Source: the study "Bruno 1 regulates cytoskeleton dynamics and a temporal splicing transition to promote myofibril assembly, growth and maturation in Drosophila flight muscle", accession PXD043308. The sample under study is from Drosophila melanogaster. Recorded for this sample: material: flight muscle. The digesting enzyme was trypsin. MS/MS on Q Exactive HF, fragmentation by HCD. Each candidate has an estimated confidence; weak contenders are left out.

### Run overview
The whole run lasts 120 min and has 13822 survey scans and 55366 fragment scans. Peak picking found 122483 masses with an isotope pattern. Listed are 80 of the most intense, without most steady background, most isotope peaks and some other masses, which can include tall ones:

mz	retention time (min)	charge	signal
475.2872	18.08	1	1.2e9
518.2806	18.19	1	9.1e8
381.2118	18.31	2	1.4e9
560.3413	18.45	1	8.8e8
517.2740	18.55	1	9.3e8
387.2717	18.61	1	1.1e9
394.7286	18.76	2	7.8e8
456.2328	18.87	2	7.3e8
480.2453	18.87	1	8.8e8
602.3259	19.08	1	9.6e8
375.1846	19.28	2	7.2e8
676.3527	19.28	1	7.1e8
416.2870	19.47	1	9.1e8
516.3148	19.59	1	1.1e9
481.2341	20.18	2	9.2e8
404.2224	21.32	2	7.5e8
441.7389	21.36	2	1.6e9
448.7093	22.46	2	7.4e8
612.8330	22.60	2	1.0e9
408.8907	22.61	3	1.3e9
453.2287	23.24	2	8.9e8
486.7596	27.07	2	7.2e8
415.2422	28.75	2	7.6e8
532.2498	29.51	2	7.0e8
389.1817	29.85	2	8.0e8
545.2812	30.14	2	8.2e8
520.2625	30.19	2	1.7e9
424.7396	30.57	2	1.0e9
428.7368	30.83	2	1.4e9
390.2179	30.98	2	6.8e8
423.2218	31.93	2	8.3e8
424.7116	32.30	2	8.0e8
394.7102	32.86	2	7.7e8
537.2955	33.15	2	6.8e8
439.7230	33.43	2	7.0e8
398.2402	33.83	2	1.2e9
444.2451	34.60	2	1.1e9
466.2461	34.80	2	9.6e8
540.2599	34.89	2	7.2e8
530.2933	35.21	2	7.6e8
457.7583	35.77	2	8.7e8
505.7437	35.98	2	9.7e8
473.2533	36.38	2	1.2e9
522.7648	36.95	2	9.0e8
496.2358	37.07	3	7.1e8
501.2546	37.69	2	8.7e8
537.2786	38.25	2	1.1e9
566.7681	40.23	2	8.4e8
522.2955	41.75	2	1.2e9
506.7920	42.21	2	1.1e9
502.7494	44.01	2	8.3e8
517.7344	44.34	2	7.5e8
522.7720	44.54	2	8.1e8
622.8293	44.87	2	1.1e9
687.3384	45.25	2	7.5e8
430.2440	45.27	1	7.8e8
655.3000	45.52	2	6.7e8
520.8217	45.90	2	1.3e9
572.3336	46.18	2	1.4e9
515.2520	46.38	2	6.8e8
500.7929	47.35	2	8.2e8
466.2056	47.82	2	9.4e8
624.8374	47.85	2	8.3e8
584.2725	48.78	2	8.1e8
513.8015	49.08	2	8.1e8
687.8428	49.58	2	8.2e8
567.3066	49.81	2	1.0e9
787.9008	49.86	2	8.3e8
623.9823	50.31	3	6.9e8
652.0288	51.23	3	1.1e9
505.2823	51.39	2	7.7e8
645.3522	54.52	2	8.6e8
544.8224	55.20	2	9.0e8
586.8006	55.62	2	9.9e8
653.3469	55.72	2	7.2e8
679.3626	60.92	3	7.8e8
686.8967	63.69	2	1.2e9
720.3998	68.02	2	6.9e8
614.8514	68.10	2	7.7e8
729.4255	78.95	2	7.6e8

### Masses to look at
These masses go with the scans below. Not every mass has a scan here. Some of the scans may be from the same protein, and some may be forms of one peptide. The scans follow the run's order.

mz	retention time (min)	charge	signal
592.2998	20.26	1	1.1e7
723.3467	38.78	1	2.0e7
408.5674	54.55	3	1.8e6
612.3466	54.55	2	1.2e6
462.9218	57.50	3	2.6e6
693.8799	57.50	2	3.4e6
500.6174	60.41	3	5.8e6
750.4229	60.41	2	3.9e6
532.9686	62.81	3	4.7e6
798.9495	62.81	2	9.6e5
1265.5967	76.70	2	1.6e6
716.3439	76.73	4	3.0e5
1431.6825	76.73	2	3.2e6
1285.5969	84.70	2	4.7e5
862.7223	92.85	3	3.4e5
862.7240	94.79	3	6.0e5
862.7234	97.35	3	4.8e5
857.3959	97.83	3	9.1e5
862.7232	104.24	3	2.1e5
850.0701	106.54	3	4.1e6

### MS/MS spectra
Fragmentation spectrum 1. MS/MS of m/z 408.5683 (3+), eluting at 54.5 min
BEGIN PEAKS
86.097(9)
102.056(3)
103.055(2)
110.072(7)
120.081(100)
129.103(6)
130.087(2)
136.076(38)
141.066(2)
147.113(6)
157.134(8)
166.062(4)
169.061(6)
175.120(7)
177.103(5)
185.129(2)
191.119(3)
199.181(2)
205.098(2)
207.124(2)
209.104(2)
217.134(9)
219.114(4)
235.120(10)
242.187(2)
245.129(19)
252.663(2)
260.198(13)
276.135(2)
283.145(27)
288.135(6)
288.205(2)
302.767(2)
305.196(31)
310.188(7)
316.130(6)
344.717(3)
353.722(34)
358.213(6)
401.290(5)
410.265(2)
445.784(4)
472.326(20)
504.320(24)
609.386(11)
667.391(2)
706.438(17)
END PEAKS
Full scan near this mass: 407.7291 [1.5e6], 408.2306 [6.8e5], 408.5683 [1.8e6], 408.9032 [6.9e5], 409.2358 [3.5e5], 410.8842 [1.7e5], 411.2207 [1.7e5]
Assignments: 175.120 y1; 288.205 y2; 401.290 y3; 472.326 y4; 609.386 y5; 305.196 y5^2+; 706.438 y6; 353.722 y6^2+; 410.265 y7^2+; 445.784 y8^2+; 169.061 b2-H2O; 316.130 b3-H2O; 102.056 a1; 157.134 internal AL-CO; 177.103 internal GF-CO; 185.129 internal AL; 191.119 internal FA-CO; 205.098 internal GF; 207.124 internal PH-CO; 209.104 internal HA; 219.114 internal FA; 235.120 internal PH; 276.135 internal GFA; 86.097 L/I immonium; 110.072 H immonium; 120.081 F immonium
Peptide matches:
#1 EGFALPHAILR 0.99

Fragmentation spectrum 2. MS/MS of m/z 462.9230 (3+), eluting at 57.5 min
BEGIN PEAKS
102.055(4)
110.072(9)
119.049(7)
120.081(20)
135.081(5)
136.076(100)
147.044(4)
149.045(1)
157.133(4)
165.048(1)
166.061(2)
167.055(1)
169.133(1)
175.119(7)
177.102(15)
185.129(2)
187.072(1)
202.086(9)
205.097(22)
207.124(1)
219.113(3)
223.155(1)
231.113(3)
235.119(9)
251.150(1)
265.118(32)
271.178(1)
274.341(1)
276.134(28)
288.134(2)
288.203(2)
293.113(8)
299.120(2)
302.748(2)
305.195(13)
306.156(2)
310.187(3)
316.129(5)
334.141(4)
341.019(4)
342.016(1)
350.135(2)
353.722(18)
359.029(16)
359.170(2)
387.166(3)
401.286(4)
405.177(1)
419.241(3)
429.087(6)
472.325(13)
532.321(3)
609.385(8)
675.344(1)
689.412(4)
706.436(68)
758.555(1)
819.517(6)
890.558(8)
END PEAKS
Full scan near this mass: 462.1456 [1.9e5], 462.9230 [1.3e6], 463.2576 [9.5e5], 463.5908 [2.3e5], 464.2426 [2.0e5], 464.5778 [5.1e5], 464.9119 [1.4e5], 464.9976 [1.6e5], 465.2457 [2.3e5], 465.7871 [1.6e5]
Compared with scan 1, the neutral mass is about 163.06 Da heavier. Recurring here: that scan's y1, y2, y3, y4, y5, y5^2+, y6 and y6^2+.
Assignments: 175.119 y1; 288.203 y2; 401.286 y3; 472.325 y4; 609.385 y5; 305.195 y5^2+; 706.436 y6; 353.722 y6^2+; 819.517 y7; 890.558 y8; 293.113 b2; 350.135 b3; 271.178 y2-NH3; 689.412 y6-NH3; 265.118 a2; 157.133 internal AL-CO; 177.102 internal GF-CO; 185.129 internal AL; 187.072 internal EG; 205.097 internal GF; 207.124 internal PH-CO; 219.113 internal FA; 235.119 internal PH; 276.134 internal GFA; 306.156 internal PHA; 316.129 internal EGF-H2O; 334.141 internal EGF; 405.177 internal EGFA; 419.241 internal ALPH; 532.321 internal PHAIL; 102.055 E immonium; 110.072 H immonium; 120.081 F immonium; 136.076 Y immonium
Peptide matches:
#1 YEGFALPHAILR 0.99

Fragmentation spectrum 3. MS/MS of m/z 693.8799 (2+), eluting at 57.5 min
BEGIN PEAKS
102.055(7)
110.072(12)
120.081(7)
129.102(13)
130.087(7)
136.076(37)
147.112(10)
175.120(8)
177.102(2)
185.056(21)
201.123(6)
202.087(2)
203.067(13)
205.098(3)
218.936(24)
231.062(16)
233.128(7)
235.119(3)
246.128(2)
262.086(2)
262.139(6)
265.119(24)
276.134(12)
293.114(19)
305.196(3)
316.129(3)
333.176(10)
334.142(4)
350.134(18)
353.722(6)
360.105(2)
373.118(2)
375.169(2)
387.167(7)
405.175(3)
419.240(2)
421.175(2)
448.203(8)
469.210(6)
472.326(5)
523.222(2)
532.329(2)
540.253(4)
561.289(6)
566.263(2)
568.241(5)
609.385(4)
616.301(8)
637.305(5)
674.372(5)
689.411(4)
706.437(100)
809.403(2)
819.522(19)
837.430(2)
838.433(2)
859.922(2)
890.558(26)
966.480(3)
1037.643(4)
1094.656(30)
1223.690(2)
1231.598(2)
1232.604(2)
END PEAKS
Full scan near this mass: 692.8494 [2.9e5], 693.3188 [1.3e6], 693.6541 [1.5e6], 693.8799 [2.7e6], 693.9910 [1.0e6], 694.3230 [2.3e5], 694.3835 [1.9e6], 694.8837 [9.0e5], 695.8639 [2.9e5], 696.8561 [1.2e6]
The same neutral mass as scan 2, at another charge and at about the same time. The peaks in common include scan 2's b3, y1, y4, y5, y6, y6^2+, y7 and y8.
Assignments: 175.120 y1; 472.326 y4; 609.385 y5; 706.437 y6; 353.722 y6^2+; 819.522 y7; 890.558 y8; 1094.656 y10; 1223.690 y11; 293.114 b2; 350.134 b3; 568.241 b5; 689.411 y6-NH3; 265.119 a2; 177.102 internal GF-CO; 205.098 internal GF; 235.119 internal PH; 276.134 internal GFA; 316.129 internal EGF-H2O; 334.142 internal EGF; 405.175 internal EGFA; 419.240 internal ALPH; 532.329 internal PHAIL; 102.055 E immonium; 110.072 H immonium; 120.081 F immonium; 136.076 Y immonium
Peptide matches:
#1 YEGFALPHAILR 0.99

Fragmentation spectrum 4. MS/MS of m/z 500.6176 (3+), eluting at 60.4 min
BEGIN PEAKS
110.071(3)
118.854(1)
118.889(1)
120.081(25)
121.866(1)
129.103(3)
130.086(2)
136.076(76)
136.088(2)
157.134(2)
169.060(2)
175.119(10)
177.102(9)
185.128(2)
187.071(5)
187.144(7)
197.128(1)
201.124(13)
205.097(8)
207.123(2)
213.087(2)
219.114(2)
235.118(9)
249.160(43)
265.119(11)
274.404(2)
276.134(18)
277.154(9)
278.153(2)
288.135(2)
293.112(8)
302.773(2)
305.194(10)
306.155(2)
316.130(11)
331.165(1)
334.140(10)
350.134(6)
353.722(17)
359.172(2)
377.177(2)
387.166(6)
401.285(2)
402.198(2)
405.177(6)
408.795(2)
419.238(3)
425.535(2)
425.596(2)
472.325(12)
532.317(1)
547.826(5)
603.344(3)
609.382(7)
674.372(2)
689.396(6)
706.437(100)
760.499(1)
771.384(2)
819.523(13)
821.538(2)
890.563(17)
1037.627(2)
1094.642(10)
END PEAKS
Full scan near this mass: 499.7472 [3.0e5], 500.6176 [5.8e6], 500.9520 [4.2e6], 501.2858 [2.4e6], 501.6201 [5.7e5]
Compared with scan 2, the neutral mass is about 113.08 Da heavier. Shared peaks include scan 2's y3, y4, y5, y5^2+, y6, y6^2+, y7 and y8.
Assignments: 175.119 y1; 401.285 y3; 472.325 y4; 609.382 y5; 305.194 y5^2+; 706.437 y6; 353.722 y6^2+; 819.523 y7; 890.563 y8; 1037.627 y9; 1094.642 y10; 547.826 y10^2+; 277.154 b2; 603.344 y11-H2O^2+; 249.160 a2; 157.134 internal AL-CO; 169.060 internal EG-H2O; 177.102 internal GF-CO; 185.128 internal AL; 187.071 internal EG; 205.097 internal GF; 207.123 internal PH-CO; 219.114 internal FA; 235.118 internal PH; 265.119 internal YE-CO; 276.134 internal GFA; 293.112 internal YE; 306.155 internal PHA; 316.130 internal EGF-H2O; 334.140 internal EGF; 350.134 internal YEG; 405.177 internal EGFA; 419.238 internal ALPH; 110.071 H immonium; 120.081 F immonium; 136.076 Y immonium
Peptide matches:
#1 IYEGFALPHAILR 0.99

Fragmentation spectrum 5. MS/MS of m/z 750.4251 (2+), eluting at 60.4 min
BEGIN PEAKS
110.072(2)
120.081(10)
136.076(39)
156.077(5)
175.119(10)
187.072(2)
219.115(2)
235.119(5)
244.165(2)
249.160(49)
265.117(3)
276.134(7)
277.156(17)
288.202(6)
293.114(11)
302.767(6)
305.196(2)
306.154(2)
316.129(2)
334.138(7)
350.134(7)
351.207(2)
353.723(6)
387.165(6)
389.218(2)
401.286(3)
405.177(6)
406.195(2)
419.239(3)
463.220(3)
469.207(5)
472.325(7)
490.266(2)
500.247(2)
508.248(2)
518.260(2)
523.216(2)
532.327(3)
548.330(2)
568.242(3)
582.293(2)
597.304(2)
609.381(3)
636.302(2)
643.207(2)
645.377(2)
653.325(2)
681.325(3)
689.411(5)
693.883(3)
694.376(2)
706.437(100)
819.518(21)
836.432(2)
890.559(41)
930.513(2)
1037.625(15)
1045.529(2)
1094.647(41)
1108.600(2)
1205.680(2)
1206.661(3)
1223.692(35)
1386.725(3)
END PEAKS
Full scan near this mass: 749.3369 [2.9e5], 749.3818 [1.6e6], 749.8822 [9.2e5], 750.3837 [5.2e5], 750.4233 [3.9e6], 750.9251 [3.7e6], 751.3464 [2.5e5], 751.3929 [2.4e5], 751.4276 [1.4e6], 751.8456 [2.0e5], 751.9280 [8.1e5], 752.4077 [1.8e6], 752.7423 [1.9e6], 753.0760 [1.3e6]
The same neutral mass as scan 4, at another charge and at about the same time. Shared peaks include that scan's y4, y5, y6, y6^2+, y7, y8, y9 and y10.
Assignments: 175.119 y1; 288.202 y2; 401.286 y3; 472.325 y4; 609.381 y5; 706.437 y6; 353.723 y6^2+; 819.518 y7; 890.559 y8; 1037.625 y9; 1094.647 y10; 1223.692 y11; 693.883 y12^2+; 277.156 b2; 406.195 b3; 463.220 b4; 681.325 b6; 689.411 y6-NH3; 1205.680 y11-H2O; 1206.661 y11-NH3; 249.160 a2; 653.325 a6; 187.072 internal EG; 219.115 internal FA; 235.119 internal PH; 265.117 internal YE-CO; 276.134 internal GFA; 293.114 internal YE; 306.154 internal PHA; 316.129 internal EGF-H2O; 334.138 internal EGF; 350.134 internal YEG; 389.218 internal GFAL; 405.177 internal EGFA; 419.239 internal ALPH; 532.327 internal PHAIL; 110.072 H immonium; 120.081 F immonium; 136.076 Y immonium
Peptide matches:
#1 IYEGFALPHAILR 0.99

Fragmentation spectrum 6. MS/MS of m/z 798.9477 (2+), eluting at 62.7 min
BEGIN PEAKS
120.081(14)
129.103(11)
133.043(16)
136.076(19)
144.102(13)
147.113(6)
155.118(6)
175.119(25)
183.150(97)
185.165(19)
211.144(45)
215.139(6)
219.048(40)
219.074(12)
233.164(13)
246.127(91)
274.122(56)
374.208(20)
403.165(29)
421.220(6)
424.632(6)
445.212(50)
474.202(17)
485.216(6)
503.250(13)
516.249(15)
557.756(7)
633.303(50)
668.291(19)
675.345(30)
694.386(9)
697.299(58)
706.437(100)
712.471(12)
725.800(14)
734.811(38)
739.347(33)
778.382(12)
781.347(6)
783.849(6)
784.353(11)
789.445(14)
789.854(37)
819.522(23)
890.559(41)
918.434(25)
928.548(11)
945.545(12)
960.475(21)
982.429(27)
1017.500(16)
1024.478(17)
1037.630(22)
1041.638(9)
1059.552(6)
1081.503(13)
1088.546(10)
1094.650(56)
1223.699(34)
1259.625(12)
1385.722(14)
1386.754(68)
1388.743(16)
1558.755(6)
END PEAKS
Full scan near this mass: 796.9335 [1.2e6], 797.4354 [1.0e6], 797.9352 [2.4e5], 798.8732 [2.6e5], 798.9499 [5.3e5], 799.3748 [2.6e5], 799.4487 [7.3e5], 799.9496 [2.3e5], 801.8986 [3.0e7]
Against scan 5, this peptide measures about 97.05 Da heavier. Recurring here: that scan's y1, y6, y7, y8, y9, y10 and y11. Shifted by that mass: scan 5's b2 to 374.208 (b3 here), b3 to 503.250 (b4 here), b6 to 778.382 (b7 here).
Assignments: 175.119 y1; 706.437 y6; 819.522 y7; 890.559 y8; 1037.630 y9; 1094.650 y10; 1223.699 y11; 1386.754 y12; 211.144 b2; 374.208 b3; 503.250 b4; 778.382 b7; 183.150 a2; 120.081 F immonium; 136.076 Y immonium
Peptide matches:
#1 PIYEGFALPHAILR 0.99

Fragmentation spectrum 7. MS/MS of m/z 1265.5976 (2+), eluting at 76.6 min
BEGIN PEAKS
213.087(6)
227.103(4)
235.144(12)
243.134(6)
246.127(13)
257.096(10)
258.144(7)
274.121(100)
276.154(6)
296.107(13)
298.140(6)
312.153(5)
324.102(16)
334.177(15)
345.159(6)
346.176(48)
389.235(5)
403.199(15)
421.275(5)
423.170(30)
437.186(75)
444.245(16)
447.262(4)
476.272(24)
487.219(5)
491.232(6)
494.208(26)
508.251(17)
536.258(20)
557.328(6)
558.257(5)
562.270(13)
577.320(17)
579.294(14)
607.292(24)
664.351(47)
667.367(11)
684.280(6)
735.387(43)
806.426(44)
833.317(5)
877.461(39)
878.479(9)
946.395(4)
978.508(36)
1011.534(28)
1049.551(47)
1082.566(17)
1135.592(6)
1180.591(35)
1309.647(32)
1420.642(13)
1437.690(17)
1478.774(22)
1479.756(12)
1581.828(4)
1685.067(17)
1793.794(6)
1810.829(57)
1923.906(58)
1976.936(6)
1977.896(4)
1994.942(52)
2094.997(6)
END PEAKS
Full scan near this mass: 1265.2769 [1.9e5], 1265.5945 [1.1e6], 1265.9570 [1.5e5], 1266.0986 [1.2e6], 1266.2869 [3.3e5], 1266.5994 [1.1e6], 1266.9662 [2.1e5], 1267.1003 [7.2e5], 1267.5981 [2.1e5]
Assignments: 276.154 y2; 389.235 y3; 476.272 y4; 577.320 y5; 664.351 y6; 735.387 y7; 806.426 y8; 877.461 y9; 978.508 y10; 1049.551 y11; 1180.591 y12; 1309.647 y13; 1437.690 y14; 1810.829 y17; 1923.906 y18; 1994.942 y19; 274.121 b2; 437.186 b3; 536.258 b4; 607.292 b5; 258.144 y2-H2O; 1793.794 y17-NH3; 1976.936 y19-H2O; 1977.896 y19-NH3; 246.127 a2; 579.294 a5; 243.134 internal LE; 296.107 internal C[+57.0215]Y-CO; 324.102 internal C[+57.0215]Y; 334.177 internal YVA; 423.170 internal C[+57.0215]YV; 447.262 internal YVAL; 487.219 internal LD[-18.0106]FE; 494.208 internal C[+57.0215]YVA
Peptide matches:
#1 LC[+57.0215]YVALD[-18.0106]FEQEMATAAASTSLEK 0.70
#2 LC[+57.0215]YVALDFE[-18.0106]QEMATAAASTSLEK 0.20
The peaks do not settle the modification site.

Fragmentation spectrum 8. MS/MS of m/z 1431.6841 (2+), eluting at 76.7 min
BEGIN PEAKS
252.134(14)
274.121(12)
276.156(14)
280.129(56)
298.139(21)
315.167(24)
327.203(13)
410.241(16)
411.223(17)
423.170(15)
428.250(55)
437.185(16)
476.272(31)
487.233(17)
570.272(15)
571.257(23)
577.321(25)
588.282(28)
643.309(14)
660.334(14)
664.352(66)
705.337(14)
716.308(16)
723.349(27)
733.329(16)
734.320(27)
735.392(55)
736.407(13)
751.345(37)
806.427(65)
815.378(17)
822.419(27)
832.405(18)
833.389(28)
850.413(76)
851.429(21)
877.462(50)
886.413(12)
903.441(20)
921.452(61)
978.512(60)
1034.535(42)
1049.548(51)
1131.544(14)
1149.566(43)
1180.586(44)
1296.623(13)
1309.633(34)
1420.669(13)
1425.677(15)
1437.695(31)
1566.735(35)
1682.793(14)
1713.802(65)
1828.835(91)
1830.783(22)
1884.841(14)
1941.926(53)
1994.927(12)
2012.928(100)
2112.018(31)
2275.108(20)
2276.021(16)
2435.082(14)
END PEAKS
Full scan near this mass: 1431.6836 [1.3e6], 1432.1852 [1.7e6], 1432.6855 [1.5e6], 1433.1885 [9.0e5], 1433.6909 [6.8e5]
Assignments: 276.156 y2; 476.272 y4; 577.321 y5; 664.352 y6; 735.392 y7; 806.427 y8; 877.462 y9; 978.512 y10; 1049.548 y11; 1180.586 y12; 1309.633 y13; 1437.695 y14; 1566.735 y15; 1713.802 y16; 1828.835 y17; 1941.926 y18; 2112.018 y20; 315.167 b2; 428.250 b3; 588.282 b4; 751.345 b5; 850.413 b6; 921.452 b7; 1034.535 b8; 1149.566 b9; 1296.623 b10; 1425.677 b11; 1884.841 b15; 1420.669 y14-NH3; 1994.927 y19-H2O; 298.139 b2-NH3; 410.241 b3-H2O; 411.223 b3-NH3; 570.272 b4-H2O; 571.257 b4-NH3; 733.329 b5-H2O; 734.320 b5-NH3; 832.405 b6-H2O; 833.389 b6-NH3; 903.441 b7-H2O; 1131.544 b9-H2O; 723.349 a5; 822.419 a6; 274.121 internal LC[+57.0215]; 423.170 internal C[+57.0215]YV; 437.185 internal LC[+57.0215]Y
Peptide matches:
#1 [+57.0215]-EKLC[+57.0215]YVALDFEQEMATAAASTSLEK 0.60
#2 EK[+57.0215]LC[+57.0215]YVALDFEQEMATAAASTSLEK 0.15
The peaks do not settle the modification site.

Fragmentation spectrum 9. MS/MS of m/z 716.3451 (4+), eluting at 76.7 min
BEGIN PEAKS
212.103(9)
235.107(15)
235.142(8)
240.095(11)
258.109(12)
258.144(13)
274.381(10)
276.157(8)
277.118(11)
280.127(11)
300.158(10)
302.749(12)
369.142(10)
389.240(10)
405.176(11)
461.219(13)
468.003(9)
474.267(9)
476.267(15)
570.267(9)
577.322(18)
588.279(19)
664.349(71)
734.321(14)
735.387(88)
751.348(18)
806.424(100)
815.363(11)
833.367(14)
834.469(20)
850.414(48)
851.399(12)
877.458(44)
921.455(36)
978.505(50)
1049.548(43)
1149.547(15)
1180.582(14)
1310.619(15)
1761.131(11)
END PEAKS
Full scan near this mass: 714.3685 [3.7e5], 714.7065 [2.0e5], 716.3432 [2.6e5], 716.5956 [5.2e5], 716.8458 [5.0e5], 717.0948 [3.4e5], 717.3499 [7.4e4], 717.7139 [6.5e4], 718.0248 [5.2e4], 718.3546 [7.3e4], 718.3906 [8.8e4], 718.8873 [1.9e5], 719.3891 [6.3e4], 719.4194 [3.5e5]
Assignments: 276.157 y2; 389.240 y3; 476.267 y4; 577.322 y5; 664.349 y6; 735.387 y7; 806.424 y8; 877.458 y9; 978.505 y10; 1049.548 y11; 1180.582 y12; 588.279 b4; 751.348 b5; 850.414 b6; 921.455 b7; 1149.547 b9; 258.144 y2-H2O; 570.267 b4-H2O; 734.321 b5-NH3; 833.367 b13-NH3^2+; 240.095 internal EQ-H2O; 258.109 internal EQ; 277.118 internal FE; 405.176 internal FEQ
Peptide matches:
#1 EK[+57.0215]LC[+57.0215]YVALDFEQEMATAAASTSLEK 0.55
#2 [+57.0215]-EKLC[+57.0215]YVALDFEQEMATAAASTSLEK 0.10
#3 E[+57.0215]KLC[+57.0215]YVALDFEQEMATAAASTSLEK 0.10
The peaks do not settle the modification site.

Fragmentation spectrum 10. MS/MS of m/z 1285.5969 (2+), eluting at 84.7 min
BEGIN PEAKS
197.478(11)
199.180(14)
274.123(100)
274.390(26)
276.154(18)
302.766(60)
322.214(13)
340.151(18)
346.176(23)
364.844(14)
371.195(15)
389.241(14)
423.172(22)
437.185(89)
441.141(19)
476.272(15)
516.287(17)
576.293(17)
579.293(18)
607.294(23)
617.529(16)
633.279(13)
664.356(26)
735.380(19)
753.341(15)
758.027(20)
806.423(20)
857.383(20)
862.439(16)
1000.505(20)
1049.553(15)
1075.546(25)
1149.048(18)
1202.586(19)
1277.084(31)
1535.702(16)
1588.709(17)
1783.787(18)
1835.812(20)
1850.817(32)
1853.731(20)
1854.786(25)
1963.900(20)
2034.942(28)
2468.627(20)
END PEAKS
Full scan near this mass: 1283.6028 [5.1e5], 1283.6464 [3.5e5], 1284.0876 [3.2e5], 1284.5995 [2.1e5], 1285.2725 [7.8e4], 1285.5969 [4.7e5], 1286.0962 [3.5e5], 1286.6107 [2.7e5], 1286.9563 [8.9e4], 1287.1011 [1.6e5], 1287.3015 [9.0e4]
Assignments: 276.154 y2; 389.241 y3; 476.272 y4; 664.356 y6; 735.380 y7; 806.423 y8; 1049.553 y11; 1588.709 y15; 1850.817 y17; 1963.900 y18; 2034.942 y19; 1149.048 y21^2+; 274.123 b2; 437.185 b3; 607.294 b5; 1835.812 b16; 1277.084 precursor-NH3^2+; 423.172 internal C[+57.0215]YV
Peptide matches:
#1 LC[+57.0215]YVALDFEQEMATAAASTSLEK with a sodium ion in place of a proton (+21.982 Da); the site is not settled 0.90

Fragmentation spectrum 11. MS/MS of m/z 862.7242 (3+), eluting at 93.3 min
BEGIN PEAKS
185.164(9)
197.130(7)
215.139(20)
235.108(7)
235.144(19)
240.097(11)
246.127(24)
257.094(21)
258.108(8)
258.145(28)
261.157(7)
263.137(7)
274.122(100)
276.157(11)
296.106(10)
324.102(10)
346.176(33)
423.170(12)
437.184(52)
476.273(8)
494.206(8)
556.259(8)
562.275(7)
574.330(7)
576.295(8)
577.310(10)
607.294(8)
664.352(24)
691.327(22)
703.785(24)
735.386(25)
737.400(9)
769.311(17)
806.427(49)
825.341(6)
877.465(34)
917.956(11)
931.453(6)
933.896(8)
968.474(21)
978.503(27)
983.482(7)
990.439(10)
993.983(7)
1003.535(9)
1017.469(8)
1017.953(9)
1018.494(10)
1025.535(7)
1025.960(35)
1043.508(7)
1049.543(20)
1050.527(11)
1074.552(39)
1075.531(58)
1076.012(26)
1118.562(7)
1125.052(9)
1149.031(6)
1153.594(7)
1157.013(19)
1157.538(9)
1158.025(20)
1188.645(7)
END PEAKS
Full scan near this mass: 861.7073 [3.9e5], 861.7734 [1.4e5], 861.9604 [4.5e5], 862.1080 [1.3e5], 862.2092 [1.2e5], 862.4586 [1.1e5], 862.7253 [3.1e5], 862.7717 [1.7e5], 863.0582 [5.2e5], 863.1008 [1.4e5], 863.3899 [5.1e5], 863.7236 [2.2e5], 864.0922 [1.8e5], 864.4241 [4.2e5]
Relative to scan 10, this peptide measures about 15.97 Da heavier. The peaks in common include scan 10's b3, b5, y2, y4, y6, y7, y8 and y11. Shifted by that mass, divided by the ion's charge: scan 10's y21^2+ to 1157.013.
Assignments: 276.157 y2; 476.273 y4; 577.310 y5; 664.352 y6; 735.386 y7; 806.427 y8; 877.465 y9; 978.503 y10; 1049.543 y11; 933.896 y17^2+; 990.439 y18^2+; 1025.960 y19^2+; 1157.013 y21^2+; 274.122 b2; 437.184 b3; 607.294 b5; 258.145 y2-H2O; 246.127 a2; 240.097 internal EQ-H2O; 258.108 internal EQ; 296.106 internal C[+57.0215]Y-CO; 324.102 internal C[+57.0215]Y; 423.170 internal C[+57.0215]YV; 494.206 internal C[+57.0215]YVA
Peptide matches:
#1 LC[+57.0215]YVALDFEQEMATAAASTSLEK, carrying a potassium ion in place of a proton (+37.956 Da) at an undetermined site 0.90

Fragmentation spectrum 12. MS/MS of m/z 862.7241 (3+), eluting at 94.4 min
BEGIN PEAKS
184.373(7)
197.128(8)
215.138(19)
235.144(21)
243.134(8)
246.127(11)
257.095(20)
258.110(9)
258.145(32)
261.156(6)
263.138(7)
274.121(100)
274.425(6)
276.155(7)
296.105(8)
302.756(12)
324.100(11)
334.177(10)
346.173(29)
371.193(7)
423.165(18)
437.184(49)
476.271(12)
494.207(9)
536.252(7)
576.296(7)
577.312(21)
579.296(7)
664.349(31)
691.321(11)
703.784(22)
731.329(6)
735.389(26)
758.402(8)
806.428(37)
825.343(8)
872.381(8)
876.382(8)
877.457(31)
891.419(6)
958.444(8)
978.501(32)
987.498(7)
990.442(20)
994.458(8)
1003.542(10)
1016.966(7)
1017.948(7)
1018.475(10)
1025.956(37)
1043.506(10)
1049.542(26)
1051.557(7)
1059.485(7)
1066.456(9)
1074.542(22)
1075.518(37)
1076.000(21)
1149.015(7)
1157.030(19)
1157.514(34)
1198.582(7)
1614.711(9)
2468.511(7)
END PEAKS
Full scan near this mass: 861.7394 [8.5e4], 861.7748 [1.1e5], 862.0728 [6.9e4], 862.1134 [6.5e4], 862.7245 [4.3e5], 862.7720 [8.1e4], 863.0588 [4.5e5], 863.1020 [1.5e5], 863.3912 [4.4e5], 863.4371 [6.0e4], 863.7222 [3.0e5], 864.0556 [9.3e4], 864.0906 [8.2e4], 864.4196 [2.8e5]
Same precursor as scan 11. A modification may sit on another residue here, which would move the fragments between the two sites. Recurring here: that scan's y7, y8, y9, y10, y11, y18^2+, y19^2+ and y21^2+.
Assignments: 276.155 y2; 476.271 y4; 577.312 y5; 664.349 y6; 735.389 y7; 806.428 y8; 877.457 y9; 978.501 y10; 1049.542 y11; 876.382 y16^2+; 990.442 y18^2+; 1025.956 y19^2+; 1157.030 y21^2+; 274.121 b2; 437.184 b3; 536.252 b4; 258.145 y2-H2O; 1016.966 y19-H2O^2+; 246.127 a2; 215.138 internal LE-CO; 235.144 internal YV-CO; 243.134 internal LE; 258.110 internal QE; 263.138 internal YV; 296.105 internal C[+57.0215]Y-CO; 324.100 internal C[+57.0215]Y; 334.177 internal YVA; 494.207 internal C[+57.0215]YVA
Peptide matches:
#1 LC[+57.0215]YVALDFEQEMATAAASTSLEK plus a potassium ion in place of a proton (+37.956 Da), site not determined 0.90

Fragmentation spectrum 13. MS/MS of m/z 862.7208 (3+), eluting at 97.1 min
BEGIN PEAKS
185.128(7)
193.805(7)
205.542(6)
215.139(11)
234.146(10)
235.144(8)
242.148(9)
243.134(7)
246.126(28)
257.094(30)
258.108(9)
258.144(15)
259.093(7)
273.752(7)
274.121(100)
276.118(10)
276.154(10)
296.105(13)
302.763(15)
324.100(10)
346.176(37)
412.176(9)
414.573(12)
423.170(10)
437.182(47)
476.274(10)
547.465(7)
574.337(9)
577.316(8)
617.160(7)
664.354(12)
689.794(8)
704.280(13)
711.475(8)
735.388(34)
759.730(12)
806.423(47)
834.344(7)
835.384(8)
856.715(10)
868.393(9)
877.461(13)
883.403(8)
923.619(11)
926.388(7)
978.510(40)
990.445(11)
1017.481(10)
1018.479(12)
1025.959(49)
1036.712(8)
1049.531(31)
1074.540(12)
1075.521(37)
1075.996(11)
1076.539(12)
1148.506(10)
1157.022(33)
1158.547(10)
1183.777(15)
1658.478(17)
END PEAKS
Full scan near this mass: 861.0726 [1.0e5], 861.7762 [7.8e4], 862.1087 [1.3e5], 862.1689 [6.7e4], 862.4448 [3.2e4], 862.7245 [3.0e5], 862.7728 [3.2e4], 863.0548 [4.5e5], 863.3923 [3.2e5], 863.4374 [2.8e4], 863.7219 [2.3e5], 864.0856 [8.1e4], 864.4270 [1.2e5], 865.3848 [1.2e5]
Same precursor as scan 12, but 3 min later. A modification may sit on another residue here, which would move the fragments between the two sites. The peaks in common include that scan's y7, y8, y9, y10, y11, y18^2+, y19^2+ and y21^2+.
Assignments: 276.154 y2; 476.274 y4; 577.316 y5; 664.354 y6; 735.388 y7; 806.423 y8; 877.461 y9; 978.510 y10; 1049.531 y11; 990.445 y18^2+; 1025.959 y19^2+; 1157.022 y21^2+; 274.121 b2; 437.182 b3; 258.144 y2-H2O; 1148.506 y21-NH3^2+; 246.126 a2; 856.715 precursor-H2O^3+; 185.128 internal AL; 215.139 internal LE-CO; 243.134 internal LE; 258.108 internal EQ; 276.118 internal STS; 296.105 internal C[+57.0215]Y-CO; 324.100 internal C[+57.0215]Y; 423.170 internal C[+57.0215]YV
Peptide matches:
#1 LC[+57.0215]YVALDFEQEMATAAASTSLEK with a calcium ion in place of two protons (+37.947 Da) (unlocalised) 0.90

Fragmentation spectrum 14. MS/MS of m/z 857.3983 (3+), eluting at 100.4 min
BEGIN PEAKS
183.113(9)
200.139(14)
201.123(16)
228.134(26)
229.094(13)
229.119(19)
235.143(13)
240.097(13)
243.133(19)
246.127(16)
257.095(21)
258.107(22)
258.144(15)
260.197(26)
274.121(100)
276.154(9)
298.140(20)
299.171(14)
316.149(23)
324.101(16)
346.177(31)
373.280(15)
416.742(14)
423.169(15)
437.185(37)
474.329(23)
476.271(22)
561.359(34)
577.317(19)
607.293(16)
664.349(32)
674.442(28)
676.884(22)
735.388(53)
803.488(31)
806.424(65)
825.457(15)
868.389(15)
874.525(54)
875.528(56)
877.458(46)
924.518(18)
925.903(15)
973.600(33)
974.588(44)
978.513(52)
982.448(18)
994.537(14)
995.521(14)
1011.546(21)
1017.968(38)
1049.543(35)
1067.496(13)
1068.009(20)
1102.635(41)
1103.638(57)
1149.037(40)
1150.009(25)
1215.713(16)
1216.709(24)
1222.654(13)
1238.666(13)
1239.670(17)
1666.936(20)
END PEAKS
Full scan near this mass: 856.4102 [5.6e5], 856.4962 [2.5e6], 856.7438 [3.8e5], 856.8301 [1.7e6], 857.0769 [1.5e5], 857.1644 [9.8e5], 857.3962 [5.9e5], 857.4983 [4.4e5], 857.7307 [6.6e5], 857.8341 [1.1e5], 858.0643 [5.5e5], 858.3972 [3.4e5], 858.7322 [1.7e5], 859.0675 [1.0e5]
Same neutral mass as scan 10, at another charge, but 16 min later. The peaks in common include scan 10's b5, y2, y4, y6, y7, y8, y11 and y21^2+.
Assignments: 276.154 y2; 476.271 y4; 577.317 y5; 664.349 y6; 735.388 y7; 806.424 y8; 877.458 y9; 978.513 y10; 1049.543 y11; 868.389 y16^2+; 925.903 y17^2+; 982.448 y18^2+; 1017.968 y19^2+; 1067.496 y20^2+; 1149.037 y21^2+; 274.121 b2; 437.185 b3; 607.293 b5; 258.144 y2-H2O; 246.127 a2; 423.169 internal C[+57.0215]YV
Peptide matches:
#1 LC[+57.0215]YVALDFEQEMATAAASTSLEK and a sodium ion in place of a proton (+21.982 Da), position not fixed by the fragments 0.90

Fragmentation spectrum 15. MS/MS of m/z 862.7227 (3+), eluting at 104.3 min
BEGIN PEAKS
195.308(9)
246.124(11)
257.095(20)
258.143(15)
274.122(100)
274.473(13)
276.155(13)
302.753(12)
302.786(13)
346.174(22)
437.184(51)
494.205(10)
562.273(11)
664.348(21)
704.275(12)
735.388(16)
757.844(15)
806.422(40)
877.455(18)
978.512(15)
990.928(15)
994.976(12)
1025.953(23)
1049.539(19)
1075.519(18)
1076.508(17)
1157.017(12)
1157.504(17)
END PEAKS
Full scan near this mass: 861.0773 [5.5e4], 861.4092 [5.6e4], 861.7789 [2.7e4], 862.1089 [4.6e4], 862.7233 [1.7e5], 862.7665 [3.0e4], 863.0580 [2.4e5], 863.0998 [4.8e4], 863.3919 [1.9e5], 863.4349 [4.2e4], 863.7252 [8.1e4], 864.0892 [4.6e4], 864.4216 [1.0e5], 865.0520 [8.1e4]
Assignments: 276.155 y2; 664.348 y6; 735.388 y7; 806.422 y8; 877.455 y9; 978.512 y10; 1049.539 y11; 1025.953 y19^2+; 1075.519 y20^2+; 1157.017 y21^2+; 274.122 b2; 437.184 b3; 258.143 y2-H2O; 246.124 a2; 494.205 internal C[+57.0215]YVA
Peptide matches:
#1 LC[+57.0215]YVALDFEQEM[+15.9949]ATAAASTSLEK with a sodium ion in place of a proton (+21.982 Da) (unlocalised) 0.40

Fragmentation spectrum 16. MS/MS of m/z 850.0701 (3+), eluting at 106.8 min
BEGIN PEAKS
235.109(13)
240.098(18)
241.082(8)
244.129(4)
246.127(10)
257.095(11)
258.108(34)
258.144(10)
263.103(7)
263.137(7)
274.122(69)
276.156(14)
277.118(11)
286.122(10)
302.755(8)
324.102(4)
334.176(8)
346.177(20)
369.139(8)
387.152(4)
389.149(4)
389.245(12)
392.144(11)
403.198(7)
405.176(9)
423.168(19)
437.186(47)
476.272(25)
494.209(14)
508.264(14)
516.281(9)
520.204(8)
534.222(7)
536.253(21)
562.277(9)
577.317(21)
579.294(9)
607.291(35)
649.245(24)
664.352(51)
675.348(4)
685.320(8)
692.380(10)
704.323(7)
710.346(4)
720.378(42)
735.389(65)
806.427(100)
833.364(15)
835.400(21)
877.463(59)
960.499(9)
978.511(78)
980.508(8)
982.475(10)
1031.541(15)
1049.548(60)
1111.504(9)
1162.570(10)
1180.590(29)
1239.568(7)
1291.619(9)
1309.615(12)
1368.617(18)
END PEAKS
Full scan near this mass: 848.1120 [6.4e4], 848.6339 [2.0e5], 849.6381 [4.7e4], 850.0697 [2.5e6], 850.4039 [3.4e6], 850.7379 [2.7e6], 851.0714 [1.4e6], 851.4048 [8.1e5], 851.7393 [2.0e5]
Compared with scan 14, this peptide measures about 21.98 Da lighter. Recurring here: that scan's y4, y5, y6, y7, y8, y9, y10 and y11.
Assignments: 276.156 y2; 389.245 y3; 476.272 y4; 577.317 y5; 664.352 y6; 735.389 y7; 806.427 y8; 877.463 y9; 978.511 y10; 1049.548 y11; 1180.590 y12; 274.122 b2; 437.186 b3; 536.253 b4; 607.291 b5; 720.378 b6; 835.400 b7; 982.475 b8; 1111.504 b9; 1239.568 b10; 1368.617 b11; 258.144 y2-H2O; 960.499 y10-H2O; 1031.541 y11-H2O; 1162.570 y12-H2O; 1291.619 y13-H2O; 710.346 y14-H2O^2+; 246.127 a2; 579.294 a5; 692.380 a6; 235.109 internal DF-CO; 240.098 internal EQ-H2O; 244.129 internal ATA; 258.108 internal EQ; 263.103 internal DF; 263.137 internal YV; 277.118 internal FE; 324.102 internal C[+57.0215]Y; 334.176 internal YVA; 369.139 internal EQE-H2O; 387.152 internal EQE; 389.149 internal QEM; 392.144 internal DFE; 405.176 internal FEQ; 423.168 internal C[+57.0215]YV; 494.209 internal C[+57.0215]YVA; 520.204 internal DFEQ; 534.222 internal FEQE
Peptide matches:
#1 LC[+57.0215]YVALDFEQEMATAAASTSLEK 0.99

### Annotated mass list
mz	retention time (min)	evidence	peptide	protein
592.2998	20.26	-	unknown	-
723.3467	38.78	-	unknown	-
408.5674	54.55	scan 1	EGFALPHAILR	Act88F
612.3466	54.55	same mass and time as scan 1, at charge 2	EGFALPHAILR	Act88F
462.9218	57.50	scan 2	YEGFALPHAILR	Act88F
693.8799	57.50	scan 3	YEGFALPHAILR	Act88F
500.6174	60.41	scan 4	IYEGFALPHAILR	Act88F
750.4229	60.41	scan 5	IYEGFALPHAILR	Act88F
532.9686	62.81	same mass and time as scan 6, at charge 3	PIYEGFALPHAILR	Act88F
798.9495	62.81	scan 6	PIYEGFALPHAILR	Act88F
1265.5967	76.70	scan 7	LC[+57.0215]YVALD[-18.0106]FEQEMATAAASTSLEK (site uncertain)	Act88F (or a close relative)
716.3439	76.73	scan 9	EK[+57.0215]LC[+57.0215]YVALDFEQEMATAAASTSLEK (uncertain)	Act88F (or a close relative), if the peptide is right
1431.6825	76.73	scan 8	[+57.0215]-EKLC[+57.0215]YVALDFEQEMATAAASTSLEK (uncertain)	Act88F (or a close relative), if the peptide is right
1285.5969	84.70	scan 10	LC[+57.0215]YVALDFEQEMATAAASTSLEK and a sodium ion in place of a proton (+21.982 Da), position not fixed by the fragments	Act88F (or a close relative)
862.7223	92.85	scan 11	LC[+57.0215]YVALDFEQEMATAAASTSLEK plus a potassium ion in place of a proton (+37.956 Da), site not determined	Act88F (or a close relative)
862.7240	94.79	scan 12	LC[+57.0215]YVALDFEQEMATAAASTSLEK with a potassium ion in place of a proton (+37.956 Da) (unlocalised)	Act88F (or a close relative)
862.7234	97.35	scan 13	LC[+57.0215]YVALDFEQEMATAAASTSLEK + a calcium ion in place of two protons (+37.947 Da) (site open)	Act88F (or a close relative)
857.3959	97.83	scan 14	LC[+57.0215]YVALDFEQEMATAAASTSLEK with a sodium ion in place of a proton (+21.982 Da); the site is not settled	Act88F (or a close relative)
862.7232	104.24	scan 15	LC[+57.0215]YVALDFEQEM[+15.9949]ATAAASTSLEK with a sodium ion in place of a proton (+21.982 Da) (unlocalised) (only a guess)	Act88F (or a close relative), if the peptide is right
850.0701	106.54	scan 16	LC[+57.0215]YVALDFEQEMATAAASTSLEK	Act88F (or a close relative)

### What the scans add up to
- Scans 1, 2, 3, 4, 5, 6, 7, 10, 11, 12, 13, 14 and 16: 5 peptides of Actin, indirect flight muscle (Act88F, P83967). These scans cover residues 165-178 and 217-239 of its 376 residues. 1 of the peptides could also come from a close relative. Scans 8, 9 and 15 may belong here too.